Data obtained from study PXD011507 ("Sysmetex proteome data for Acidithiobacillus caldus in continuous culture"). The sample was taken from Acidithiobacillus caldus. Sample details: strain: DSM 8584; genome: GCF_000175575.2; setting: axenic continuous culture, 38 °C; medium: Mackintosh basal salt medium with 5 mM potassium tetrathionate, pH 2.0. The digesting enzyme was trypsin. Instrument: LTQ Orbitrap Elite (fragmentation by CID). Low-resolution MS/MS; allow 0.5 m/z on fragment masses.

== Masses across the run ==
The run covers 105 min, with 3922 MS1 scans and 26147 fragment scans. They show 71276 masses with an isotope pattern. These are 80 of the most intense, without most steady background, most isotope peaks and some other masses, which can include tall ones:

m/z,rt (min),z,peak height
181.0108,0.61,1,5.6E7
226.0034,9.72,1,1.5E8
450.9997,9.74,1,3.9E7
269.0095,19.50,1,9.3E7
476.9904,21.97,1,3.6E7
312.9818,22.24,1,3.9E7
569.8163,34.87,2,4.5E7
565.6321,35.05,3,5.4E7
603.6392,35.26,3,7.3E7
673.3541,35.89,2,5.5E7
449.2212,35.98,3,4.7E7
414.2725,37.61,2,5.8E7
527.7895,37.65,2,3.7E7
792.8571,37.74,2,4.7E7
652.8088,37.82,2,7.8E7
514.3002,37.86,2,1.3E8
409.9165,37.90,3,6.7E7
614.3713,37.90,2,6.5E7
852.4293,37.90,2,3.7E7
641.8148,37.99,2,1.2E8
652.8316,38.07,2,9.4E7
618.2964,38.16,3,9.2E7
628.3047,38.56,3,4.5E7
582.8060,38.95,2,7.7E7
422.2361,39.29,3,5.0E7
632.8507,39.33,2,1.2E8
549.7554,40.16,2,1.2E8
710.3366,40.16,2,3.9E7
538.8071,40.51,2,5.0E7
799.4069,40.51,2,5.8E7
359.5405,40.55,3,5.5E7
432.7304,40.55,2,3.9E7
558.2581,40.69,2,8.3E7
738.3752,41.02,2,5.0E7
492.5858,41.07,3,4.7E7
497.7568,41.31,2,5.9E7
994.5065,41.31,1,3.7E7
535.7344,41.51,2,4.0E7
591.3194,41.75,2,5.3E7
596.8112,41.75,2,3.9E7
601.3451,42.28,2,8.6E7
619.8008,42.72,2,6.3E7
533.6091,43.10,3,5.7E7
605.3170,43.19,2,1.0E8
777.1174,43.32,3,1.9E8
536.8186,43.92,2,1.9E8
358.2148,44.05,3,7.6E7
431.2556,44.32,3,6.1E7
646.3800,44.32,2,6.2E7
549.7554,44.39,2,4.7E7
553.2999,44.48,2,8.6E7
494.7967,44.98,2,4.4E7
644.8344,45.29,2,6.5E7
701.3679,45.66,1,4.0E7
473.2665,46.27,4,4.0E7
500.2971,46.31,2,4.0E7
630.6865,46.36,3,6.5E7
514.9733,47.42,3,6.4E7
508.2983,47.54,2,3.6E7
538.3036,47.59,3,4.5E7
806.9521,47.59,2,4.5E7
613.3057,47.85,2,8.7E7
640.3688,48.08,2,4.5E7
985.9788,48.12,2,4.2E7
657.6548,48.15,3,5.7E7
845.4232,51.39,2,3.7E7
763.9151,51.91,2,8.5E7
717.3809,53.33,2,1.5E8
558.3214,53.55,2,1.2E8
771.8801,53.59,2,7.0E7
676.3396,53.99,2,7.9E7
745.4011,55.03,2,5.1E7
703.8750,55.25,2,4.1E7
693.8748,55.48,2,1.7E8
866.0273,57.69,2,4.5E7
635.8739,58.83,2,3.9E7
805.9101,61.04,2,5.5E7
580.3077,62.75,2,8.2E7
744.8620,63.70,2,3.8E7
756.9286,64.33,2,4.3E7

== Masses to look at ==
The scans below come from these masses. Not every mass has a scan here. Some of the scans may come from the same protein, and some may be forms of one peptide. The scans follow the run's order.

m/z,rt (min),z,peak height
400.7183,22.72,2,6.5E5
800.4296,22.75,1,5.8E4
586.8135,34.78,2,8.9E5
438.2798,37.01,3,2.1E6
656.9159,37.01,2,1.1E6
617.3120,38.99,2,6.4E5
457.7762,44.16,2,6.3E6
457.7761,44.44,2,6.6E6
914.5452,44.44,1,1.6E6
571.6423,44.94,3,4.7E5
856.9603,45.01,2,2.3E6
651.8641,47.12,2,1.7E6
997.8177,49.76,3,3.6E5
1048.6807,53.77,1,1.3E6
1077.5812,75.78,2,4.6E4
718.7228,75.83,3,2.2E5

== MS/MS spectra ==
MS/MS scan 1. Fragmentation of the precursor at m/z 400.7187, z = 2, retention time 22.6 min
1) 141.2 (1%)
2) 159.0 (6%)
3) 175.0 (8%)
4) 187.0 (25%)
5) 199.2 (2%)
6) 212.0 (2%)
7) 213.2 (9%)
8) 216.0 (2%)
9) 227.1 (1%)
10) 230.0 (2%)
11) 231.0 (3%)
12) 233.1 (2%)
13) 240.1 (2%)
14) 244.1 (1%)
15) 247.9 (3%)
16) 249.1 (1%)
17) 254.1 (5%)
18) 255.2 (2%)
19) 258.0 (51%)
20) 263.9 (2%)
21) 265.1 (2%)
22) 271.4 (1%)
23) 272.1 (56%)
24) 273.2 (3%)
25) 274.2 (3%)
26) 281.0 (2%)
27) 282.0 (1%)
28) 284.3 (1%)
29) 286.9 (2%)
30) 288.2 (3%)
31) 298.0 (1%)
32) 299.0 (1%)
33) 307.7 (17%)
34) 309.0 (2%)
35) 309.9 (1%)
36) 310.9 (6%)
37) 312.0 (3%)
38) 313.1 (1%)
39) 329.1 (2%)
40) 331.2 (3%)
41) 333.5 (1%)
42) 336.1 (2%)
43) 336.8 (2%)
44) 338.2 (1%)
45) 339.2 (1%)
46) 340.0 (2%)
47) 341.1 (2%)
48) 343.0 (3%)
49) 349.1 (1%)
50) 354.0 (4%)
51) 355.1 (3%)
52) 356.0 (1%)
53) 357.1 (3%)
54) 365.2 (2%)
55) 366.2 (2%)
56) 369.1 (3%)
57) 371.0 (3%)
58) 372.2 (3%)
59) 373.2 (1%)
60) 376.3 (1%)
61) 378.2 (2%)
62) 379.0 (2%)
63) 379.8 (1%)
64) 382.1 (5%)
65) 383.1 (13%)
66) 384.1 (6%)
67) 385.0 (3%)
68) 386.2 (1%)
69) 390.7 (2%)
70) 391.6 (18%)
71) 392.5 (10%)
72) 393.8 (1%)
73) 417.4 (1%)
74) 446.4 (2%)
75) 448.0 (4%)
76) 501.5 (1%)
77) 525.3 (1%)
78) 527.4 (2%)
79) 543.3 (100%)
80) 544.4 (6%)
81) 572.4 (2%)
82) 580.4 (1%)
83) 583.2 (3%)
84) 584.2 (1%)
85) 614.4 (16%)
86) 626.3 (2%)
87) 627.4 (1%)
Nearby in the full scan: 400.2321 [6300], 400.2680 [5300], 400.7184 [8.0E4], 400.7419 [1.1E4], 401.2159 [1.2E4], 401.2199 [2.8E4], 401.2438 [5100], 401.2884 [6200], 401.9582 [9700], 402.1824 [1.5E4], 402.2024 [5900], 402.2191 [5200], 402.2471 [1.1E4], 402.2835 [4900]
Labelled peaks:
ion	m/z
a2	159.0
y1	175.0
b2	187.0
a3	230.0
b3	258.0
y5 2+	272.1
y2	288.2
y6 2+	307.7
prec-H2O 2+	391.6
y5	543.3
y5 13C	544.4
y6	614.4
Proposed peptides:
* DAAPGTIR | 0.90
From: Nucleoside diphosphate kinase (ndk, A0A1E7YTN7)

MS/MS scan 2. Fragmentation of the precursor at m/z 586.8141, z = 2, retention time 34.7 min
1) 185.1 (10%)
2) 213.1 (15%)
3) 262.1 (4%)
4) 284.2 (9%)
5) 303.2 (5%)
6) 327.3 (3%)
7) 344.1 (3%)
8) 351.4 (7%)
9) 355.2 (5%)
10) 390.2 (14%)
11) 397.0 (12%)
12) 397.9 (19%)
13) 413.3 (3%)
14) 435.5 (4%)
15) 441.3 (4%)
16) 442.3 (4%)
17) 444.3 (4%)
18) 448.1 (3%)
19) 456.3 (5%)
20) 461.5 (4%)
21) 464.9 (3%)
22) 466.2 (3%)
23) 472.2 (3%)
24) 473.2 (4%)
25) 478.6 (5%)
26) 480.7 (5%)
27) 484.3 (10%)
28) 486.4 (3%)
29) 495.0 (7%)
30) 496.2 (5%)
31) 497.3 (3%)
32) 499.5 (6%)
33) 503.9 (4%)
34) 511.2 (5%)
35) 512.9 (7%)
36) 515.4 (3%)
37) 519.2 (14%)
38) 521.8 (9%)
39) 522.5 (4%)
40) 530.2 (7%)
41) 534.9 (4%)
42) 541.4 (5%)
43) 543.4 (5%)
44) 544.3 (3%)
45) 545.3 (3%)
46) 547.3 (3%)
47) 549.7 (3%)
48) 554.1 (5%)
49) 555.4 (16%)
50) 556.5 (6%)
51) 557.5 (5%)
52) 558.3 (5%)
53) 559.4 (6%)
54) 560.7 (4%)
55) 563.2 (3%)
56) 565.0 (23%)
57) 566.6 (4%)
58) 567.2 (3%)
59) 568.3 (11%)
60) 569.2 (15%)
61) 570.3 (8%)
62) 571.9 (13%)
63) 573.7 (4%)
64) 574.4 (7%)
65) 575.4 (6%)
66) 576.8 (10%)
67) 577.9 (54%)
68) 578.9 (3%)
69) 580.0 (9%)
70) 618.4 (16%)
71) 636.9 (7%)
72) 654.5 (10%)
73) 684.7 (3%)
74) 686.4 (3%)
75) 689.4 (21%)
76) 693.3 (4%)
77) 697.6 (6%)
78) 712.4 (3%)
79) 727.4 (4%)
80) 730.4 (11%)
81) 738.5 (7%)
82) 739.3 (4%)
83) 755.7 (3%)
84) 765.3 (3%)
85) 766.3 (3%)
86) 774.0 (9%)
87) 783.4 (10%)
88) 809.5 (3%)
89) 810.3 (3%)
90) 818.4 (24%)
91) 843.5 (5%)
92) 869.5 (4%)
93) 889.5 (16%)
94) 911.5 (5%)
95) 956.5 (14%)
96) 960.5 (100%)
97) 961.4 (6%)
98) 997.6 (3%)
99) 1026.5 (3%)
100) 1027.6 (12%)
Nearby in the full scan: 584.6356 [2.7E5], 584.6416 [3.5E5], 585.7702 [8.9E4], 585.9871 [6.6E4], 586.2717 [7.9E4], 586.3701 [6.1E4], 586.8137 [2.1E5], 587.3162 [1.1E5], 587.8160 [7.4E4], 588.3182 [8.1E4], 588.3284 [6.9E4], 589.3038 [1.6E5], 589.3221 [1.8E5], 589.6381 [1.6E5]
Labelled peaks:
ion	m/z
a2	185.1
b2	213.1
y2	262.1
b3	284.2
a4	327.3
b4	355.2
y4	390.2
a5	456.3
b5-H2O	466.2
b5	484.3
y5	519.2
b6	555.4
b6 13C	556.5
prec-H2O 2+	577.9
y6	618.4
b7	654.5
y7	689.4
b8	783.4
y8	818.4
y9	889.5
b10	911.5
y10	960.5
y10 13C	961.4
b11	1026.5
Proposed peptides:
* IVAAEAVEGADK | 0.99
From: Methionine--tRNA ligase (metG, A0A1E7YU54)

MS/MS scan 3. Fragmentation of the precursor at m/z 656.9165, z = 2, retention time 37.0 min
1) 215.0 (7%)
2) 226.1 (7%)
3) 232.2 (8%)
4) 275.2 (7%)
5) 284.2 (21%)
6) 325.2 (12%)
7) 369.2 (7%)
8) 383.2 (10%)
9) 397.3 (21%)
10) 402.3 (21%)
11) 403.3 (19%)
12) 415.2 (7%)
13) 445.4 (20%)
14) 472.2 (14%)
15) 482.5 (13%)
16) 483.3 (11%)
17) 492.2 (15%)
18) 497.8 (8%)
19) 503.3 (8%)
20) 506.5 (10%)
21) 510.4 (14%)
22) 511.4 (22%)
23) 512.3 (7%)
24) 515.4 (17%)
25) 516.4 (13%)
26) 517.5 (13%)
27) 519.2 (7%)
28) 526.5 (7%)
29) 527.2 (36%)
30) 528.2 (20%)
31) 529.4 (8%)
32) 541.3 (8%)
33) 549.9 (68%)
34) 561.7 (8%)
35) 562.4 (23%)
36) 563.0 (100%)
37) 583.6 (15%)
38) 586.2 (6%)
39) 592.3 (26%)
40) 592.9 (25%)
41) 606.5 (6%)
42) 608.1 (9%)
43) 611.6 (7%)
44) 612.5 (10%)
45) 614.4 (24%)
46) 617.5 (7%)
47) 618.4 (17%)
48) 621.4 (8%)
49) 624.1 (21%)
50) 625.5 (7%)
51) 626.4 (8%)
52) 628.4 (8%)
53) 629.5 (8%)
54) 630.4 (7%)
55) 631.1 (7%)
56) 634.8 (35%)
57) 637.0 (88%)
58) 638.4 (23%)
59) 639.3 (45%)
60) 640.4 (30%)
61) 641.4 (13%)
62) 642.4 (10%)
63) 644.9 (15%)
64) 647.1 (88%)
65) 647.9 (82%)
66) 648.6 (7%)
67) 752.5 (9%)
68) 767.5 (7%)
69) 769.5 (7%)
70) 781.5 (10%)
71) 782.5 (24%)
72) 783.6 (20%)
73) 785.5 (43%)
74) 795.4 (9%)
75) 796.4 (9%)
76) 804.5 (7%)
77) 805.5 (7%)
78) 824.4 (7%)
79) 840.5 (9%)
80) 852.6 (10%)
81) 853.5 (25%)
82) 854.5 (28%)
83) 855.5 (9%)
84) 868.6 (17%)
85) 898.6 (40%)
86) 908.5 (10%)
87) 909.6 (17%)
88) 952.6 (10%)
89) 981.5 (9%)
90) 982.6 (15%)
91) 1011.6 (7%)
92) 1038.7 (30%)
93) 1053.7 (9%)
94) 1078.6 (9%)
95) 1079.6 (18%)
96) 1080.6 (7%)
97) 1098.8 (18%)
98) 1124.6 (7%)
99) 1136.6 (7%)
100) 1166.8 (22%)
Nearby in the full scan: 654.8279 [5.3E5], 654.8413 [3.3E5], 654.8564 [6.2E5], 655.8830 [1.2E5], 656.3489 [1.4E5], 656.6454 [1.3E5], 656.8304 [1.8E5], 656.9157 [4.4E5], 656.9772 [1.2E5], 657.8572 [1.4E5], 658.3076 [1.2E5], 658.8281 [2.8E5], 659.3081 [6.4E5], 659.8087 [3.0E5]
Labelled peaks:
ion	m/z
b2	215.0
y2	275.2
b3-H2O	284.2
b4-H2O	397.3
b4	415.2
y4	445.4
y9 2+	506.5
b5-H2O	510.4
y10 2+	549.9
y11 2+	606.5
b6-H2O	638.4
y7-H2O	767.5
y7	785.5
b8	868.6
y8	898.6
y9	1011.6
b10	1038.7
y10	1098.8
b11	1166.8
Proposed peptides:
* TLSIIKPDAVKK | 0.99
From: Nucleoside diphosphate kinase (ndk, A0A1E7YTN7)

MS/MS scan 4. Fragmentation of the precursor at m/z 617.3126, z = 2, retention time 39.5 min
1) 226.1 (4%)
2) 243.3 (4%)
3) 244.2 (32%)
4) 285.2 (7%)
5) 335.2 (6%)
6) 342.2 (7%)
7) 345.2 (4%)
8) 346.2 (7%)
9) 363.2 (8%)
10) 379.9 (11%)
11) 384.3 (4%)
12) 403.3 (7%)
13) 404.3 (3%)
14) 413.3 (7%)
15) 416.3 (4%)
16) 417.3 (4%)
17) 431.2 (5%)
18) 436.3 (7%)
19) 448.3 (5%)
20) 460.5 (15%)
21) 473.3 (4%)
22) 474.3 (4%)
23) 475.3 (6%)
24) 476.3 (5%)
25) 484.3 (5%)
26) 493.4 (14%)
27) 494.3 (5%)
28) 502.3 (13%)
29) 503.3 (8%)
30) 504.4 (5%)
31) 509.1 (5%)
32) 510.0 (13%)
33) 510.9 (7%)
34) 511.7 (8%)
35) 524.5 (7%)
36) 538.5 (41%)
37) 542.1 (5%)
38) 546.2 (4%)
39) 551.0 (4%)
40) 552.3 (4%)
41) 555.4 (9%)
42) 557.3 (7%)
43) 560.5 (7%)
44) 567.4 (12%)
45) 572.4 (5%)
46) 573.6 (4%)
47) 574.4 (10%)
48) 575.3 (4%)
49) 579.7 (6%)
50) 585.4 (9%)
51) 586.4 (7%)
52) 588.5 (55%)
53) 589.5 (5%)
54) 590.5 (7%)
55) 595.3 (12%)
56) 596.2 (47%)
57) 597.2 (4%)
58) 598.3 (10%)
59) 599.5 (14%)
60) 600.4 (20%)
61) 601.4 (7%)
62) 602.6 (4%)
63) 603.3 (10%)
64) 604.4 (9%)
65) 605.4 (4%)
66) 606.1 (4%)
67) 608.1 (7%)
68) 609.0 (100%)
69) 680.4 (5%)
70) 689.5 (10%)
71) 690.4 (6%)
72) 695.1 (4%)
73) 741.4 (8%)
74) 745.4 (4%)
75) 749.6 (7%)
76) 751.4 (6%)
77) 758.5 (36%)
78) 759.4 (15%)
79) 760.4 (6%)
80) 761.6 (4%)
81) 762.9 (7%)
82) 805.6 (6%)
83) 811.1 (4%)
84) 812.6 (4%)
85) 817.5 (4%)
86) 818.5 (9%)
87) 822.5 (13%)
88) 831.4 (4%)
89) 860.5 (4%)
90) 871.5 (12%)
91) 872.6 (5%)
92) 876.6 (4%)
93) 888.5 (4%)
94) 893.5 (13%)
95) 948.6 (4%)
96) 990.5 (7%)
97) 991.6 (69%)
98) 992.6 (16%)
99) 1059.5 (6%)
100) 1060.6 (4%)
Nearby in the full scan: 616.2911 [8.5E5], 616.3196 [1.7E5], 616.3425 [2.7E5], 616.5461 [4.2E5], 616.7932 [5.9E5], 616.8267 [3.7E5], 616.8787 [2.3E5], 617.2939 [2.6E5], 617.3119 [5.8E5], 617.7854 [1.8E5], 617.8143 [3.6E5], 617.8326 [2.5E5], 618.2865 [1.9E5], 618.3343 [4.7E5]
Labelled peaks:
ion	m/z
a4	335.2
b4-H2O	345.2
y4	346.2
b4	363.2
y7 2+	379.9
a5	448.3
y5-H2O	475.3
y5	493.4
y5 13C	494.3
y9 2+	510.0
y10 2+	538.5
b6-H2O	595.3
b7	741.4
y7	758.5
y7 13C	759.4
y8	871.5
y8 13C	872.6
b8	888.5
b11	1059.5
b11 13C	1060.6
Proposed peptides:
* SAGFIHQFGGGR | 0.99
From: Methionine--tRNA ligase (metG, A0A1E7YU54)

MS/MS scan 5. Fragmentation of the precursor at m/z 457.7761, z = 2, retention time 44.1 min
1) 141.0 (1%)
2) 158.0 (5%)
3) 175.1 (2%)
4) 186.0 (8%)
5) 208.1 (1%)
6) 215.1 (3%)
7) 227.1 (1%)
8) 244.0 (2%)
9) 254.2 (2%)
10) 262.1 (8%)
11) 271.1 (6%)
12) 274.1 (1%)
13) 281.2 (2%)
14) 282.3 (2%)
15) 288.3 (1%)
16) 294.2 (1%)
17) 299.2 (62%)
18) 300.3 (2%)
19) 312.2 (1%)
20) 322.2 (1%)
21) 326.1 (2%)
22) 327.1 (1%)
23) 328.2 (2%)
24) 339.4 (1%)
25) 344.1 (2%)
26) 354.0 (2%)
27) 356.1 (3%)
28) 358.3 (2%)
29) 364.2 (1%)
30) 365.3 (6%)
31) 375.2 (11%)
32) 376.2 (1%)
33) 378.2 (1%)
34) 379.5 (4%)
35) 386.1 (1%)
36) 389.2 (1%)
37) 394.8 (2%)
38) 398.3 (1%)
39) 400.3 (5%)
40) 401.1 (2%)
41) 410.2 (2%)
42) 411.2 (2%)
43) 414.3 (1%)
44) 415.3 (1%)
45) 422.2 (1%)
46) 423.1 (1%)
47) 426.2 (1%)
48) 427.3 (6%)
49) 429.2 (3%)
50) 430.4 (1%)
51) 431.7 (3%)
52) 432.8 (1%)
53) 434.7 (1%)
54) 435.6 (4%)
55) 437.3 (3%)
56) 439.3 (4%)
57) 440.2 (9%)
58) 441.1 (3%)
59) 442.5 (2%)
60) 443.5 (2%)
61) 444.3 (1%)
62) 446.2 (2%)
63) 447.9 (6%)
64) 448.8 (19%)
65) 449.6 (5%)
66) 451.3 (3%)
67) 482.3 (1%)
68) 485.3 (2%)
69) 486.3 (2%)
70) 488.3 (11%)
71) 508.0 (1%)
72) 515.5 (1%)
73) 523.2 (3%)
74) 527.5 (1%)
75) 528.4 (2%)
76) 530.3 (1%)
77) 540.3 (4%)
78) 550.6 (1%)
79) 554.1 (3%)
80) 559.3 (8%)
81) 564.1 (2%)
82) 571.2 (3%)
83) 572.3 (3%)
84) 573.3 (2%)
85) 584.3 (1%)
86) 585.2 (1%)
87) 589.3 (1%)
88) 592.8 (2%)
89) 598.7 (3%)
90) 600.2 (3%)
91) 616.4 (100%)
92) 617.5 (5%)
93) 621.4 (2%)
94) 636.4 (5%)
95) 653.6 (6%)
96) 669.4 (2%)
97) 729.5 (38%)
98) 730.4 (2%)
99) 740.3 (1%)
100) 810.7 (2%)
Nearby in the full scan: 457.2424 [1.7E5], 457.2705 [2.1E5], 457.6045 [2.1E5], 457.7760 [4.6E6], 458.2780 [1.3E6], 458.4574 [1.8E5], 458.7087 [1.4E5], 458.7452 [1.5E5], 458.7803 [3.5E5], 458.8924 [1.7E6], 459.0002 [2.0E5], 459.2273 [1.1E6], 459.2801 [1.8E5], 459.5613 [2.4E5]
Labelled peaks:
ion	m/z
y1	175.1
b2	186.0
y2	262.1
b3-NH3	282.3
b3	299.2
a4	328.2
b4	356.1
y7 2+	365.3
y3	375.2
y3 13C	376.2
b5-NH3	410.2
b5	427.3
prec-H2O 2+	448.8
y4	488.3
b6-NH3	523.2
b6	540.3
y5	559.3
y6	616.4
y6 13C	617.5
b7-NH3	636.4
y7	729.5
y7 13C	730.4
Proposed peptides:
* NAIGAILSR | 0.99
From: Nucleoside diphosphate kinase (ndk, A0A1E7YTN7)

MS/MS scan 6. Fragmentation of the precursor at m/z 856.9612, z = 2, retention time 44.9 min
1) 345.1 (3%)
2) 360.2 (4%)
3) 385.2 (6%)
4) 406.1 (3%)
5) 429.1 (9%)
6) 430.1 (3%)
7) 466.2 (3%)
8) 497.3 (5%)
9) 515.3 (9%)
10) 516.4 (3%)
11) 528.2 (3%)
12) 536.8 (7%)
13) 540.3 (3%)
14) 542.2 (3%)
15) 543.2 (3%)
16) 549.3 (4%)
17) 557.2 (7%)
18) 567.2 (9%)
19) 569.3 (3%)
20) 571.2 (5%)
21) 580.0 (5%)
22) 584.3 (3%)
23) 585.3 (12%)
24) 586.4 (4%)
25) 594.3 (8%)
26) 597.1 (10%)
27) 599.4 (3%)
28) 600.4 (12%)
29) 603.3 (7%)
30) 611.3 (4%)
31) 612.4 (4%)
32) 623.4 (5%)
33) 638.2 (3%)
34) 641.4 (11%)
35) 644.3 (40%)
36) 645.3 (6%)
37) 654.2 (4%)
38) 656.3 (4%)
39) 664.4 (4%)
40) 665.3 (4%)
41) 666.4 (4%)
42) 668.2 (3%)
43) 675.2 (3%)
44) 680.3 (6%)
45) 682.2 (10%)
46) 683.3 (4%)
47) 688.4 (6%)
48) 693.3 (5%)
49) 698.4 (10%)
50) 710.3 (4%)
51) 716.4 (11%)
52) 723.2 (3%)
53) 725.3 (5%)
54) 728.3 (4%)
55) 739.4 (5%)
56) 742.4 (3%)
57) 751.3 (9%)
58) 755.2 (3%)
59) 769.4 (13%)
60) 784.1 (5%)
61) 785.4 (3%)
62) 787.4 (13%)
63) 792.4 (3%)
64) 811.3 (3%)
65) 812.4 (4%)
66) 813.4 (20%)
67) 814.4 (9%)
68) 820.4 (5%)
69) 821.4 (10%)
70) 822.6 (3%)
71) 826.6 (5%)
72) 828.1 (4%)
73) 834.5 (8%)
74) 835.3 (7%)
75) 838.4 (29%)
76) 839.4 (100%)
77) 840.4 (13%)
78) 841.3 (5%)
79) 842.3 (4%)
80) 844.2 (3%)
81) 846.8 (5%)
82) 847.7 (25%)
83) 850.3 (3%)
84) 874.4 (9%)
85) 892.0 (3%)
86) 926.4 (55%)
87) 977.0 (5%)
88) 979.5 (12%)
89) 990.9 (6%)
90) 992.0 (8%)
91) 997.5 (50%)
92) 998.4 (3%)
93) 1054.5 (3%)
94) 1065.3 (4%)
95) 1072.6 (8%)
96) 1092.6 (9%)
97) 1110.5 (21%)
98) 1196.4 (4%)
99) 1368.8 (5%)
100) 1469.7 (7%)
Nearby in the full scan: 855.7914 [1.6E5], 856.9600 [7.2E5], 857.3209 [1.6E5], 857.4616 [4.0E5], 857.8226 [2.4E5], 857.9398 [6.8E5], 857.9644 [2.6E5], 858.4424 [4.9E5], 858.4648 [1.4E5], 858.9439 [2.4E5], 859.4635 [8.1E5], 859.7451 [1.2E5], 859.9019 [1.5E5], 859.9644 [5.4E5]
Labelled peaks:
ion	m/z
y3	345.1
b4-H2O	385.2
b6-H2O	585.3
b6-H2O 13C	586.4
b6	603.3
y6-H2O	623.4
y6	641.4
a7	688.4
b7-H2O	698.4
b7	716.4
y7-NH3	725.3
y7	742.4
b8-H2O	769.4
b8	787.4
y16 2+	813.4
y8-H2O	821.4
y8-H2O 13C	822.6
y8	839.4
y8 13C	840.4
prec-H2O 2+	847.7
b9	874.4
y9	926.4
y10-H2O	979.5
y10	997.5
y10 13C	998.4
b11-H2O	1054.5
b11	1072.6
y11-H2O	1092.6
y11	1110.5
b15	1469.7
Proposed peptides:
* STVDSLIASPTPAQTPK | 0.99
From: Methionine--tRNA ligase (metG, A0A1E7YU54)

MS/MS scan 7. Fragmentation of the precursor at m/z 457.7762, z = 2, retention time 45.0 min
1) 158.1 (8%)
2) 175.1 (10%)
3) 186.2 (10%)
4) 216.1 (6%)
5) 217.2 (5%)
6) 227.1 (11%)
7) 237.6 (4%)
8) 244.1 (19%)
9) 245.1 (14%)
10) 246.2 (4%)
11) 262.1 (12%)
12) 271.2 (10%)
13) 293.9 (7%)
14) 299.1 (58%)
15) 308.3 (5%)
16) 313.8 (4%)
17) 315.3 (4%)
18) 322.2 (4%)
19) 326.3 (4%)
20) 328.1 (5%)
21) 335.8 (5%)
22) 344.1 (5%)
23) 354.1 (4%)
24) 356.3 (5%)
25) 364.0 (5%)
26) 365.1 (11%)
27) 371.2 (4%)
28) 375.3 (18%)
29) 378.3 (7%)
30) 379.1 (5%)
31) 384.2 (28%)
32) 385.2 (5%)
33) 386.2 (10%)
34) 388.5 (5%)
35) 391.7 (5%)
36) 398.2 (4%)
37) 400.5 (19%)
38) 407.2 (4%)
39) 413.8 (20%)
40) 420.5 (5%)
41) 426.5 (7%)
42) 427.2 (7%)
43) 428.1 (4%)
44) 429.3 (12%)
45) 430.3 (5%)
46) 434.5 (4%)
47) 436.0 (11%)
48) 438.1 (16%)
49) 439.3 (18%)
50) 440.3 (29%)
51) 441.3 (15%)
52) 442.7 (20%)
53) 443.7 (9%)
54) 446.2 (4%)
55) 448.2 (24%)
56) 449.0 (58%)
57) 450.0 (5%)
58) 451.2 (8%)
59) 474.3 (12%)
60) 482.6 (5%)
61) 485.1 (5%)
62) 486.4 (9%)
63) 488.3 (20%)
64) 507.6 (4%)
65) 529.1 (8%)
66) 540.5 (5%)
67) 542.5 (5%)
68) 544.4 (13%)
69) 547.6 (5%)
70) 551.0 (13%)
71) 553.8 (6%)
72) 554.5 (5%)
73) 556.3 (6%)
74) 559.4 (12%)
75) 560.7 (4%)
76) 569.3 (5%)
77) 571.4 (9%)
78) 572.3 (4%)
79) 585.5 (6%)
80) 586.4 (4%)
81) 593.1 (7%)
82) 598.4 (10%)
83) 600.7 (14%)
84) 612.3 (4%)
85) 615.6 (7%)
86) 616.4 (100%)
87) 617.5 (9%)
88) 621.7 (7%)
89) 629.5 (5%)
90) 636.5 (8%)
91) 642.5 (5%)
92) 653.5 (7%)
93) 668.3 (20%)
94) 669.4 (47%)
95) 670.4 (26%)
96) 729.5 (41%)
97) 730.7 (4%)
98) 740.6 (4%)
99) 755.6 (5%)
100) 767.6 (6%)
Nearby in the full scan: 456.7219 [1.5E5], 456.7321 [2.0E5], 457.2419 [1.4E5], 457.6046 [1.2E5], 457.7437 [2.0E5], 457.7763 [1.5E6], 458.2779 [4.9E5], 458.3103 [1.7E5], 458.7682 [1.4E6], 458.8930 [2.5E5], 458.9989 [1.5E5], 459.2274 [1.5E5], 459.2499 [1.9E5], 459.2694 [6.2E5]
The same precursor as scan 5. Recurring here: that scan's b5, y1, y2, y3, y4, y5, y6 and y7.
Labelled peaks:
ion	m/z
a2 or y1-NH3	158.1
y1	175.1
b2	186.2
y2	262.1
a3	271.2
b3	299.1
b4	356.3
y3	375.3
b5	427.2
prec-H2O 2+	449.0
y4	488.3
y5	559.4
y6-H2O	598.4
y6	616.4
y6 13C	617.5
b7-NH3	636.5
b7	653.5
y7	729.5
y7 13C	730.7
Proposed peptides:
* NAIGAILSR | 0.99
From: Nucleoside diphosphate kinase (ndk, A0A1E7YTN7)

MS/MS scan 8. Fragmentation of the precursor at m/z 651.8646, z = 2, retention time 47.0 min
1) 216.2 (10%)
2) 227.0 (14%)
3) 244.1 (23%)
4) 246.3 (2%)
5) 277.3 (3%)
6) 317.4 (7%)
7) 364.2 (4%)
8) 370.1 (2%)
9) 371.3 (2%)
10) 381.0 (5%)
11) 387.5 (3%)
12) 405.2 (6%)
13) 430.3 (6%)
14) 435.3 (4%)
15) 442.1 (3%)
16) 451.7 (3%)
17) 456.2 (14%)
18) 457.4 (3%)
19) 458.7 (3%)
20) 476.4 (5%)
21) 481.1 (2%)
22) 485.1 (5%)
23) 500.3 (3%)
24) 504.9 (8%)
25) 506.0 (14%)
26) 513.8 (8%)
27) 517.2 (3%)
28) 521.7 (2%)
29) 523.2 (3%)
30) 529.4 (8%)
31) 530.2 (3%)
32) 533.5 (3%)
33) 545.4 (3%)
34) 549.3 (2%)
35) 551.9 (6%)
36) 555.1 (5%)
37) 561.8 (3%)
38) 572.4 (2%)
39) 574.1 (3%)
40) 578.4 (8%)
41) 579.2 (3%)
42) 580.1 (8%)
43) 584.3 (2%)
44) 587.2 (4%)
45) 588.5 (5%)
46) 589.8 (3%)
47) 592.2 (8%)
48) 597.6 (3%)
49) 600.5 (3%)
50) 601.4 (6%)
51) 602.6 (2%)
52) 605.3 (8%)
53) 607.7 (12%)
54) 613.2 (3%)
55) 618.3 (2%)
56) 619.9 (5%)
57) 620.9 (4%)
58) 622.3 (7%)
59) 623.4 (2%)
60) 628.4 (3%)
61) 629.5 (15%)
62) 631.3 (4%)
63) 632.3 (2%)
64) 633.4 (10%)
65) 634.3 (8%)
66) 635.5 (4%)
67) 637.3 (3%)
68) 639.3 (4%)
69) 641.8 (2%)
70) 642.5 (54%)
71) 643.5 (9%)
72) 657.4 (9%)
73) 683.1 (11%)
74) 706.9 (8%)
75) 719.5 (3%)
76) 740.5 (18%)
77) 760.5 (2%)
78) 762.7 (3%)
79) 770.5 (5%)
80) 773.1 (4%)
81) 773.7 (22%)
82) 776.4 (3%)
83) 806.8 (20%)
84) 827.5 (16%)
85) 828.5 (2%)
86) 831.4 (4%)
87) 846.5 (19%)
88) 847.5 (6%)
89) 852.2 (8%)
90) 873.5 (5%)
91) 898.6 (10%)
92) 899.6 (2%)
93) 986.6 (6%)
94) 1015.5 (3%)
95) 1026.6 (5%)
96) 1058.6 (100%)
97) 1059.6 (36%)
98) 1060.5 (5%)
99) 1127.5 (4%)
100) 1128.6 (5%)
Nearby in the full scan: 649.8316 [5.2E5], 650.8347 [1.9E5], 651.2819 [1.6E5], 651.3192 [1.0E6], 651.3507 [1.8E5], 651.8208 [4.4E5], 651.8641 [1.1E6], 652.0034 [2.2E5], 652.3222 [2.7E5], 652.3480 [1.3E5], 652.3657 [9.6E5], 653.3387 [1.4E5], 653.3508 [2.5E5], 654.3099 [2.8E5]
Labelled peaks:
ion	m/z
y2	246.3
b2	277.3
y3	317.4
b3	405.2
y4	430.3
y5	529.4
y5 13C	530.2
y11 2+	578.4
b6-H2O	628.4
prec-H2O 2+	642.5
y6	657.4
y7	770.5
y8	827.5
y8 13C	828.5
b8	873.5
y9	898.6
y9 13C	899.6
b9	986.6
y10	1026.6
b11	1128.6
Proposed peptides:
* FEQAGLQVIAAR | 0.99
From: Nucleoside diphosphate kinase (ndk, A0A1E7YTN7)

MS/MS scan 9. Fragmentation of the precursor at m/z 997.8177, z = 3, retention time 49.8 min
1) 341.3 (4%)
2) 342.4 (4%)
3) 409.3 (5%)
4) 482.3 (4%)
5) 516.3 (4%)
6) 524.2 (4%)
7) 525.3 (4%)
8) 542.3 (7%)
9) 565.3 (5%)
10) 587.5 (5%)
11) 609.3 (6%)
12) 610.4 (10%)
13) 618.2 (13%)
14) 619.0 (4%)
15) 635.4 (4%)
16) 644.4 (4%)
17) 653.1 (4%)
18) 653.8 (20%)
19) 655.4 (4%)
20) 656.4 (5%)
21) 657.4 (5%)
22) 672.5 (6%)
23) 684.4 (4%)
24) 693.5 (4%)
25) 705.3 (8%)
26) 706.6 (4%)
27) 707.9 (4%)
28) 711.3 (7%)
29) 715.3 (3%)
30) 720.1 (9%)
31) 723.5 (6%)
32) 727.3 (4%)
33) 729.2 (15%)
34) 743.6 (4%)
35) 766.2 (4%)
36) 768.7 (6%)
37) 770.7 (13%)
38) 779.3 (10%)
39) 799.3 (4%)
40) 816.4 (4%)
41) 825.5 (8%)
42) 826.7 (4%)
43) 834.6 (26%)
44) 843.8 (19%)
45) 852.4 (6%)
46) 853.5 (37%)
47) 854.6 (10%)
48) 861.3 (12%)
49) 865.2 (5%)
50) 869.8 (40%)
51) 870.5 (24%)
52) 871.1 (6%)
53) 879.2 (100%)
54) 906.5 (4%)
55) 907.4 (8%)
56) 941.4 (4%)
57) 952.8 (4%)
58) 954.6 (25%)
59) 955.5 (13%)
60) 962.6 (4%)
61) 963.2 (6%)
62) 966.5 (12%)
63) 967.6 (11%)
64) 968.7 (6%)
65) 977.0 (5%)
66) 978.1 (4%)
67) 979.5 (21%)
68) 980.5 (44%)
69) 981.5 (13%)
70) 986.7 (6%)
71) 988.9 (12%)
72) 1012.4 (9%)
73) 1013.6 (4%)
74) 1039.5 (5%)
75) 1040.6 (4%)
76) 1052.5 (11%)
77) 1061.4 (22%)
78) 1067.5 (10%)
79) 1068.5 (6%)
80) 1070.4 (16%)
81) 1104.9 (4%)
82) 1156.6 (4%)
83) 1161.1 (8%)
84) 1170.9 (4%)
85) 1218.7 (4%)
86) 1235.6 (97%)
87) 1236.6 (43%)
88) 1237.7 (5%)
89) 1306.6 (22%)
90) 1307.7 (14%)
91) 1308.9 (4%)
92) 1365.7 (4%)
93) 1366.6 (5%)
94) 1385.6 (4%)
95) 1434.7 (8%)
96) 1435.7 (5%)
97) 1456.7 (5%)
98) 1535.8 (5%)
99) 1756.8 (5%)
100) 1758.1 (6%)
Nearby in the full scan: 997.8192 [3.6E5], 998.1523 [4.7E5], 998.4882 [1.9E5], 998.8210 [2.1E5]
Labelled peaks:
ion	m/z
y3	409.3
y4	524.2
y11 2+	618.2
b6	644.4
y12 2+	653.8
b14 2+	693.5
b15-H2O 2+	720.1
b15 2+	729.2
y14 2+	768.7
b16-H2O 2+ or b16-NH3 2+	770.7
b16 2+	779.3
b17-H2O 2+	834.6
b17 2+	843.8
b8-H2O	852.4
y7	853.5
y7 13C	854.6
b18-H2O 2+	869.8
b8	870.5
b18 2+	879.2
b9	941.4
b20 2+	963.2
y8	966.5
b10	1012.4
y21-H2O 2+	1052.5
y21 2+ or b22-H2O 2+	1061.4
y9	1067.5
y9 13C	1068.5
b22 2+	1070.4
b12	1156.6
y11	1235.6
y11 13C	1236.6
y12	1306.6
y12 13C	1307.7
b27 2+	1365.7
b14	1385.6
y13	1434.7
y13 13C	1435.7
b15	1456.7
y14	1535.8
b18	1756.8
Proposed peptides:
* AAEERSPEAASGTQATQAPATISIEDFSR | 0.99
From: a variant or close relative of Methionine--tRNA ligase (metG, A0A1E7YU54)

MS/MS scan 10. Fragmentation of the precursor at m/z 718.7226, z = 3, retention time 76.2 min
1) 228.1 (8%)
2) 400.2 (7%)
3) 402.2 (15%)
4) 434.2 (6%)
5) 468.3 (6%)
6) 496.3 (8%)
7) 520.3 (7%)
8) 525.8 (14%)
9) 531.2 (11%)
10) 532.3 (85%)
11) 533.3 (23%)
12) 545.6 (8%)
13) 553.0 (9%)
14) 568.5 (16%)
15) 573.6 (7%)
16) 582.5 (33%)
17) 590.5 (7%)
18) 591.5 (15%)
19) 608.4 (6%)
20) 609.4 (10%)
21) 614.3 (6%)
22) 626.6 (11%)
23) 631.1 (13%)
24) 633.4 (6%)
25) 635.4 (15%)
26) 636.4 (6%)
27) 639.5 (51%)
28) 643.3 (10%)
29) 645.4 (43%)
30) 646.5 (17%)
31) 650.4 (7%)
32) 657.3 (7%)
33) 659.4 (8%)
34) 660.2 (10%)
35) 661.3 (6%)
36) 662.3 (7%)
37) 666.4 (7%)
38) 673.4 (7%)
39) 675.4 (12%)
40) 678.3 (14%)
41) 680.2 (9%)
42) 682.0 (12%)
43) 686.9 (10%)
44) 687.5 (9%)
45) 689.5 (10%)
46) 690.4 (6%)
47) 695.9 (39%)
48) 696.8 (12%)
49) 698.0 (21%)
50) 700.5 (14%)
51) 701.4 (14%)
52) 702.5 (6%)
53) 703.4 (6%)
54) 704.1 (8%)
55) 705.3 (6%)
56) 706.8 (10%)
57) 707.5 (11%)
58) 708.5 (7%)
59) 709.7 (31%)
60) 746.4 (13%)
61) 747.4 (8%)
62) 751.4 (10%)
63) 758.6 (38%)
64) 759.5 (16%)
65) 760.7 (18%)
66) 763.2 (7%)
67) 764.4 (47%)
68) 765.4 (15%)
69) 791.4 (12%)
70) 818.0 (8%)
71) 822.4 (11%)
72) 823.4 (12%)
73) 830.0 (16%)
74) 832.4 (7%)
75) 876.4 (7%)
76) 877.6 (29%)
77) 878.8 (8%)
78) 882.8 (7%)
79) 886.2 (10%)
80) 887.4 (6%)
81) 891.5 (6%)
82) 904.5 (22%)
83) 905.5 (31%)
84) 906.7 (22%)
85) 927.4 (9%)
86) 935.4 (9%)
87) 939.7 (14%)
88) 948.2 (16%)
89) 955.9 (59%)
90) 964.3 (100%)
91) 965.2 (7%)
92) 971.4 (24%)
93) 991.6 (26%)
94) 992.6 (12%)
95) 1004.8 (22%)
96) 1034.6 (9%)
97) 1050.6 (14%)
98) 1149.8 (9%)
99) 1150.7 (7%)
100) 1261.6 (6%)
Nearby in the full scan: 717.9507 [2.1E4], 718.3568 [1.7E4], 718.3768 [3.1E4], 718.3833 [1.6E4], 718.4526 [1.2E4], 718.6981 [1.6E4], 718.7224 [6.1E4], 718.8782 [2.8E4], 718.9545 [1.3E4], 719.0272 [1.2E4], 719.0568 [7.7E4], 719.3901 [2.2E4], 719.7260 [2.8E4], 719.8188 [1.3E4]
Labelled peaks:
ion	m/z
b2	228.1
b8 2+	468.3
y8 2+	496.3
y4	520.3
b9 2+	525.8
y9 2+	553.0
b10 2+	582.5
y5	635.4
y5 13C	636.4
b11 2+	639.5
y16 3+	643.3
b12-H2O 2+	686.9
b12 2+	695.9
b6	707.5
y6-H2O	746.4
b13-H2O 2+	751.4
b13 2+	760.7
y6	764.4
y6 13C	765.4
b14 2+	818.0
b7	822.4
y7	877.6
b15 2+	891.5
b8	935.4
b16 2+	948.2
y16 2+	964.3
y8	991.6
y8 13C	992.6
b17 2+	1004.8
b9	1050.6
Proposed peptides:
* LNPRPEDIDLNLEDFLLK | 0.99
From: Methionine--tRNA ligase (metG, A0A1E7YU54)

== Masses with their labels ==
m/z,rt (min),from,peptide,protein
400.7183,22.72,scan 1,DAAPGTIR,ndk
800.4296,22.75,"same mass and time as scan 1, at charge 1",DAAPGTIR,ndk
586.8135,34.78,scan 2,IVAAEAVEGADK,metG
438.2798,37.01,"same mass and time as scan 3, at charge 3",TLSIIKPDAVKK,ndk
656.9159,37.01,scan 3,TLSIIKPDAVKK,ndk
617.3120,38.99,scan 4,SAGFIHQFGGGR,metG
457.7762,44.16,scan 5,NAIGAILSR,ndk
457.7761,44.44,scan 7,NAIGAILSR,ndk
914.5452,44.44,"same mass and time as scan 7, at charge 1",NAIGAILSR,ndk
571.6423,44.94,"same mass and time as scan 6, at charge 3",STVDSLIASPTPAQTPK,metG
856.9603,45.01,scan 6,STVDSLIASPTPAQTPK,metG
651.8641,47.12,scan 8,FEQAGLQVIAAR,ndk
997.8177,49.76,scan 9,AAEERSPEAASGTQATQAPATISIEDFSR,a variant or close relative of metG
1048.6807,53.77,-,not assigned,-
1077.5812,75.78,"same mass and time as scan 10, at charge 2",LNPRPEDIDLNLEDFLLK,metG
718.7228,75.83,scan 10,LNPRPEDIDLNLEDFLLK,metG

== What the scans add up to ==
- Scans 1, 3, 5, 7 and 8: 4 peptides of Nucleoside diphosphate kinase (ndk, A0A1E7YTN7). These scans cover residues 6-38 and 97-104 of its 142 residues.
- Scans 2, 4, 6, 9 and 10: 5 peptides of Methionine--tRNA ligase (metG, A0A1E7YU54) or of its close relatives.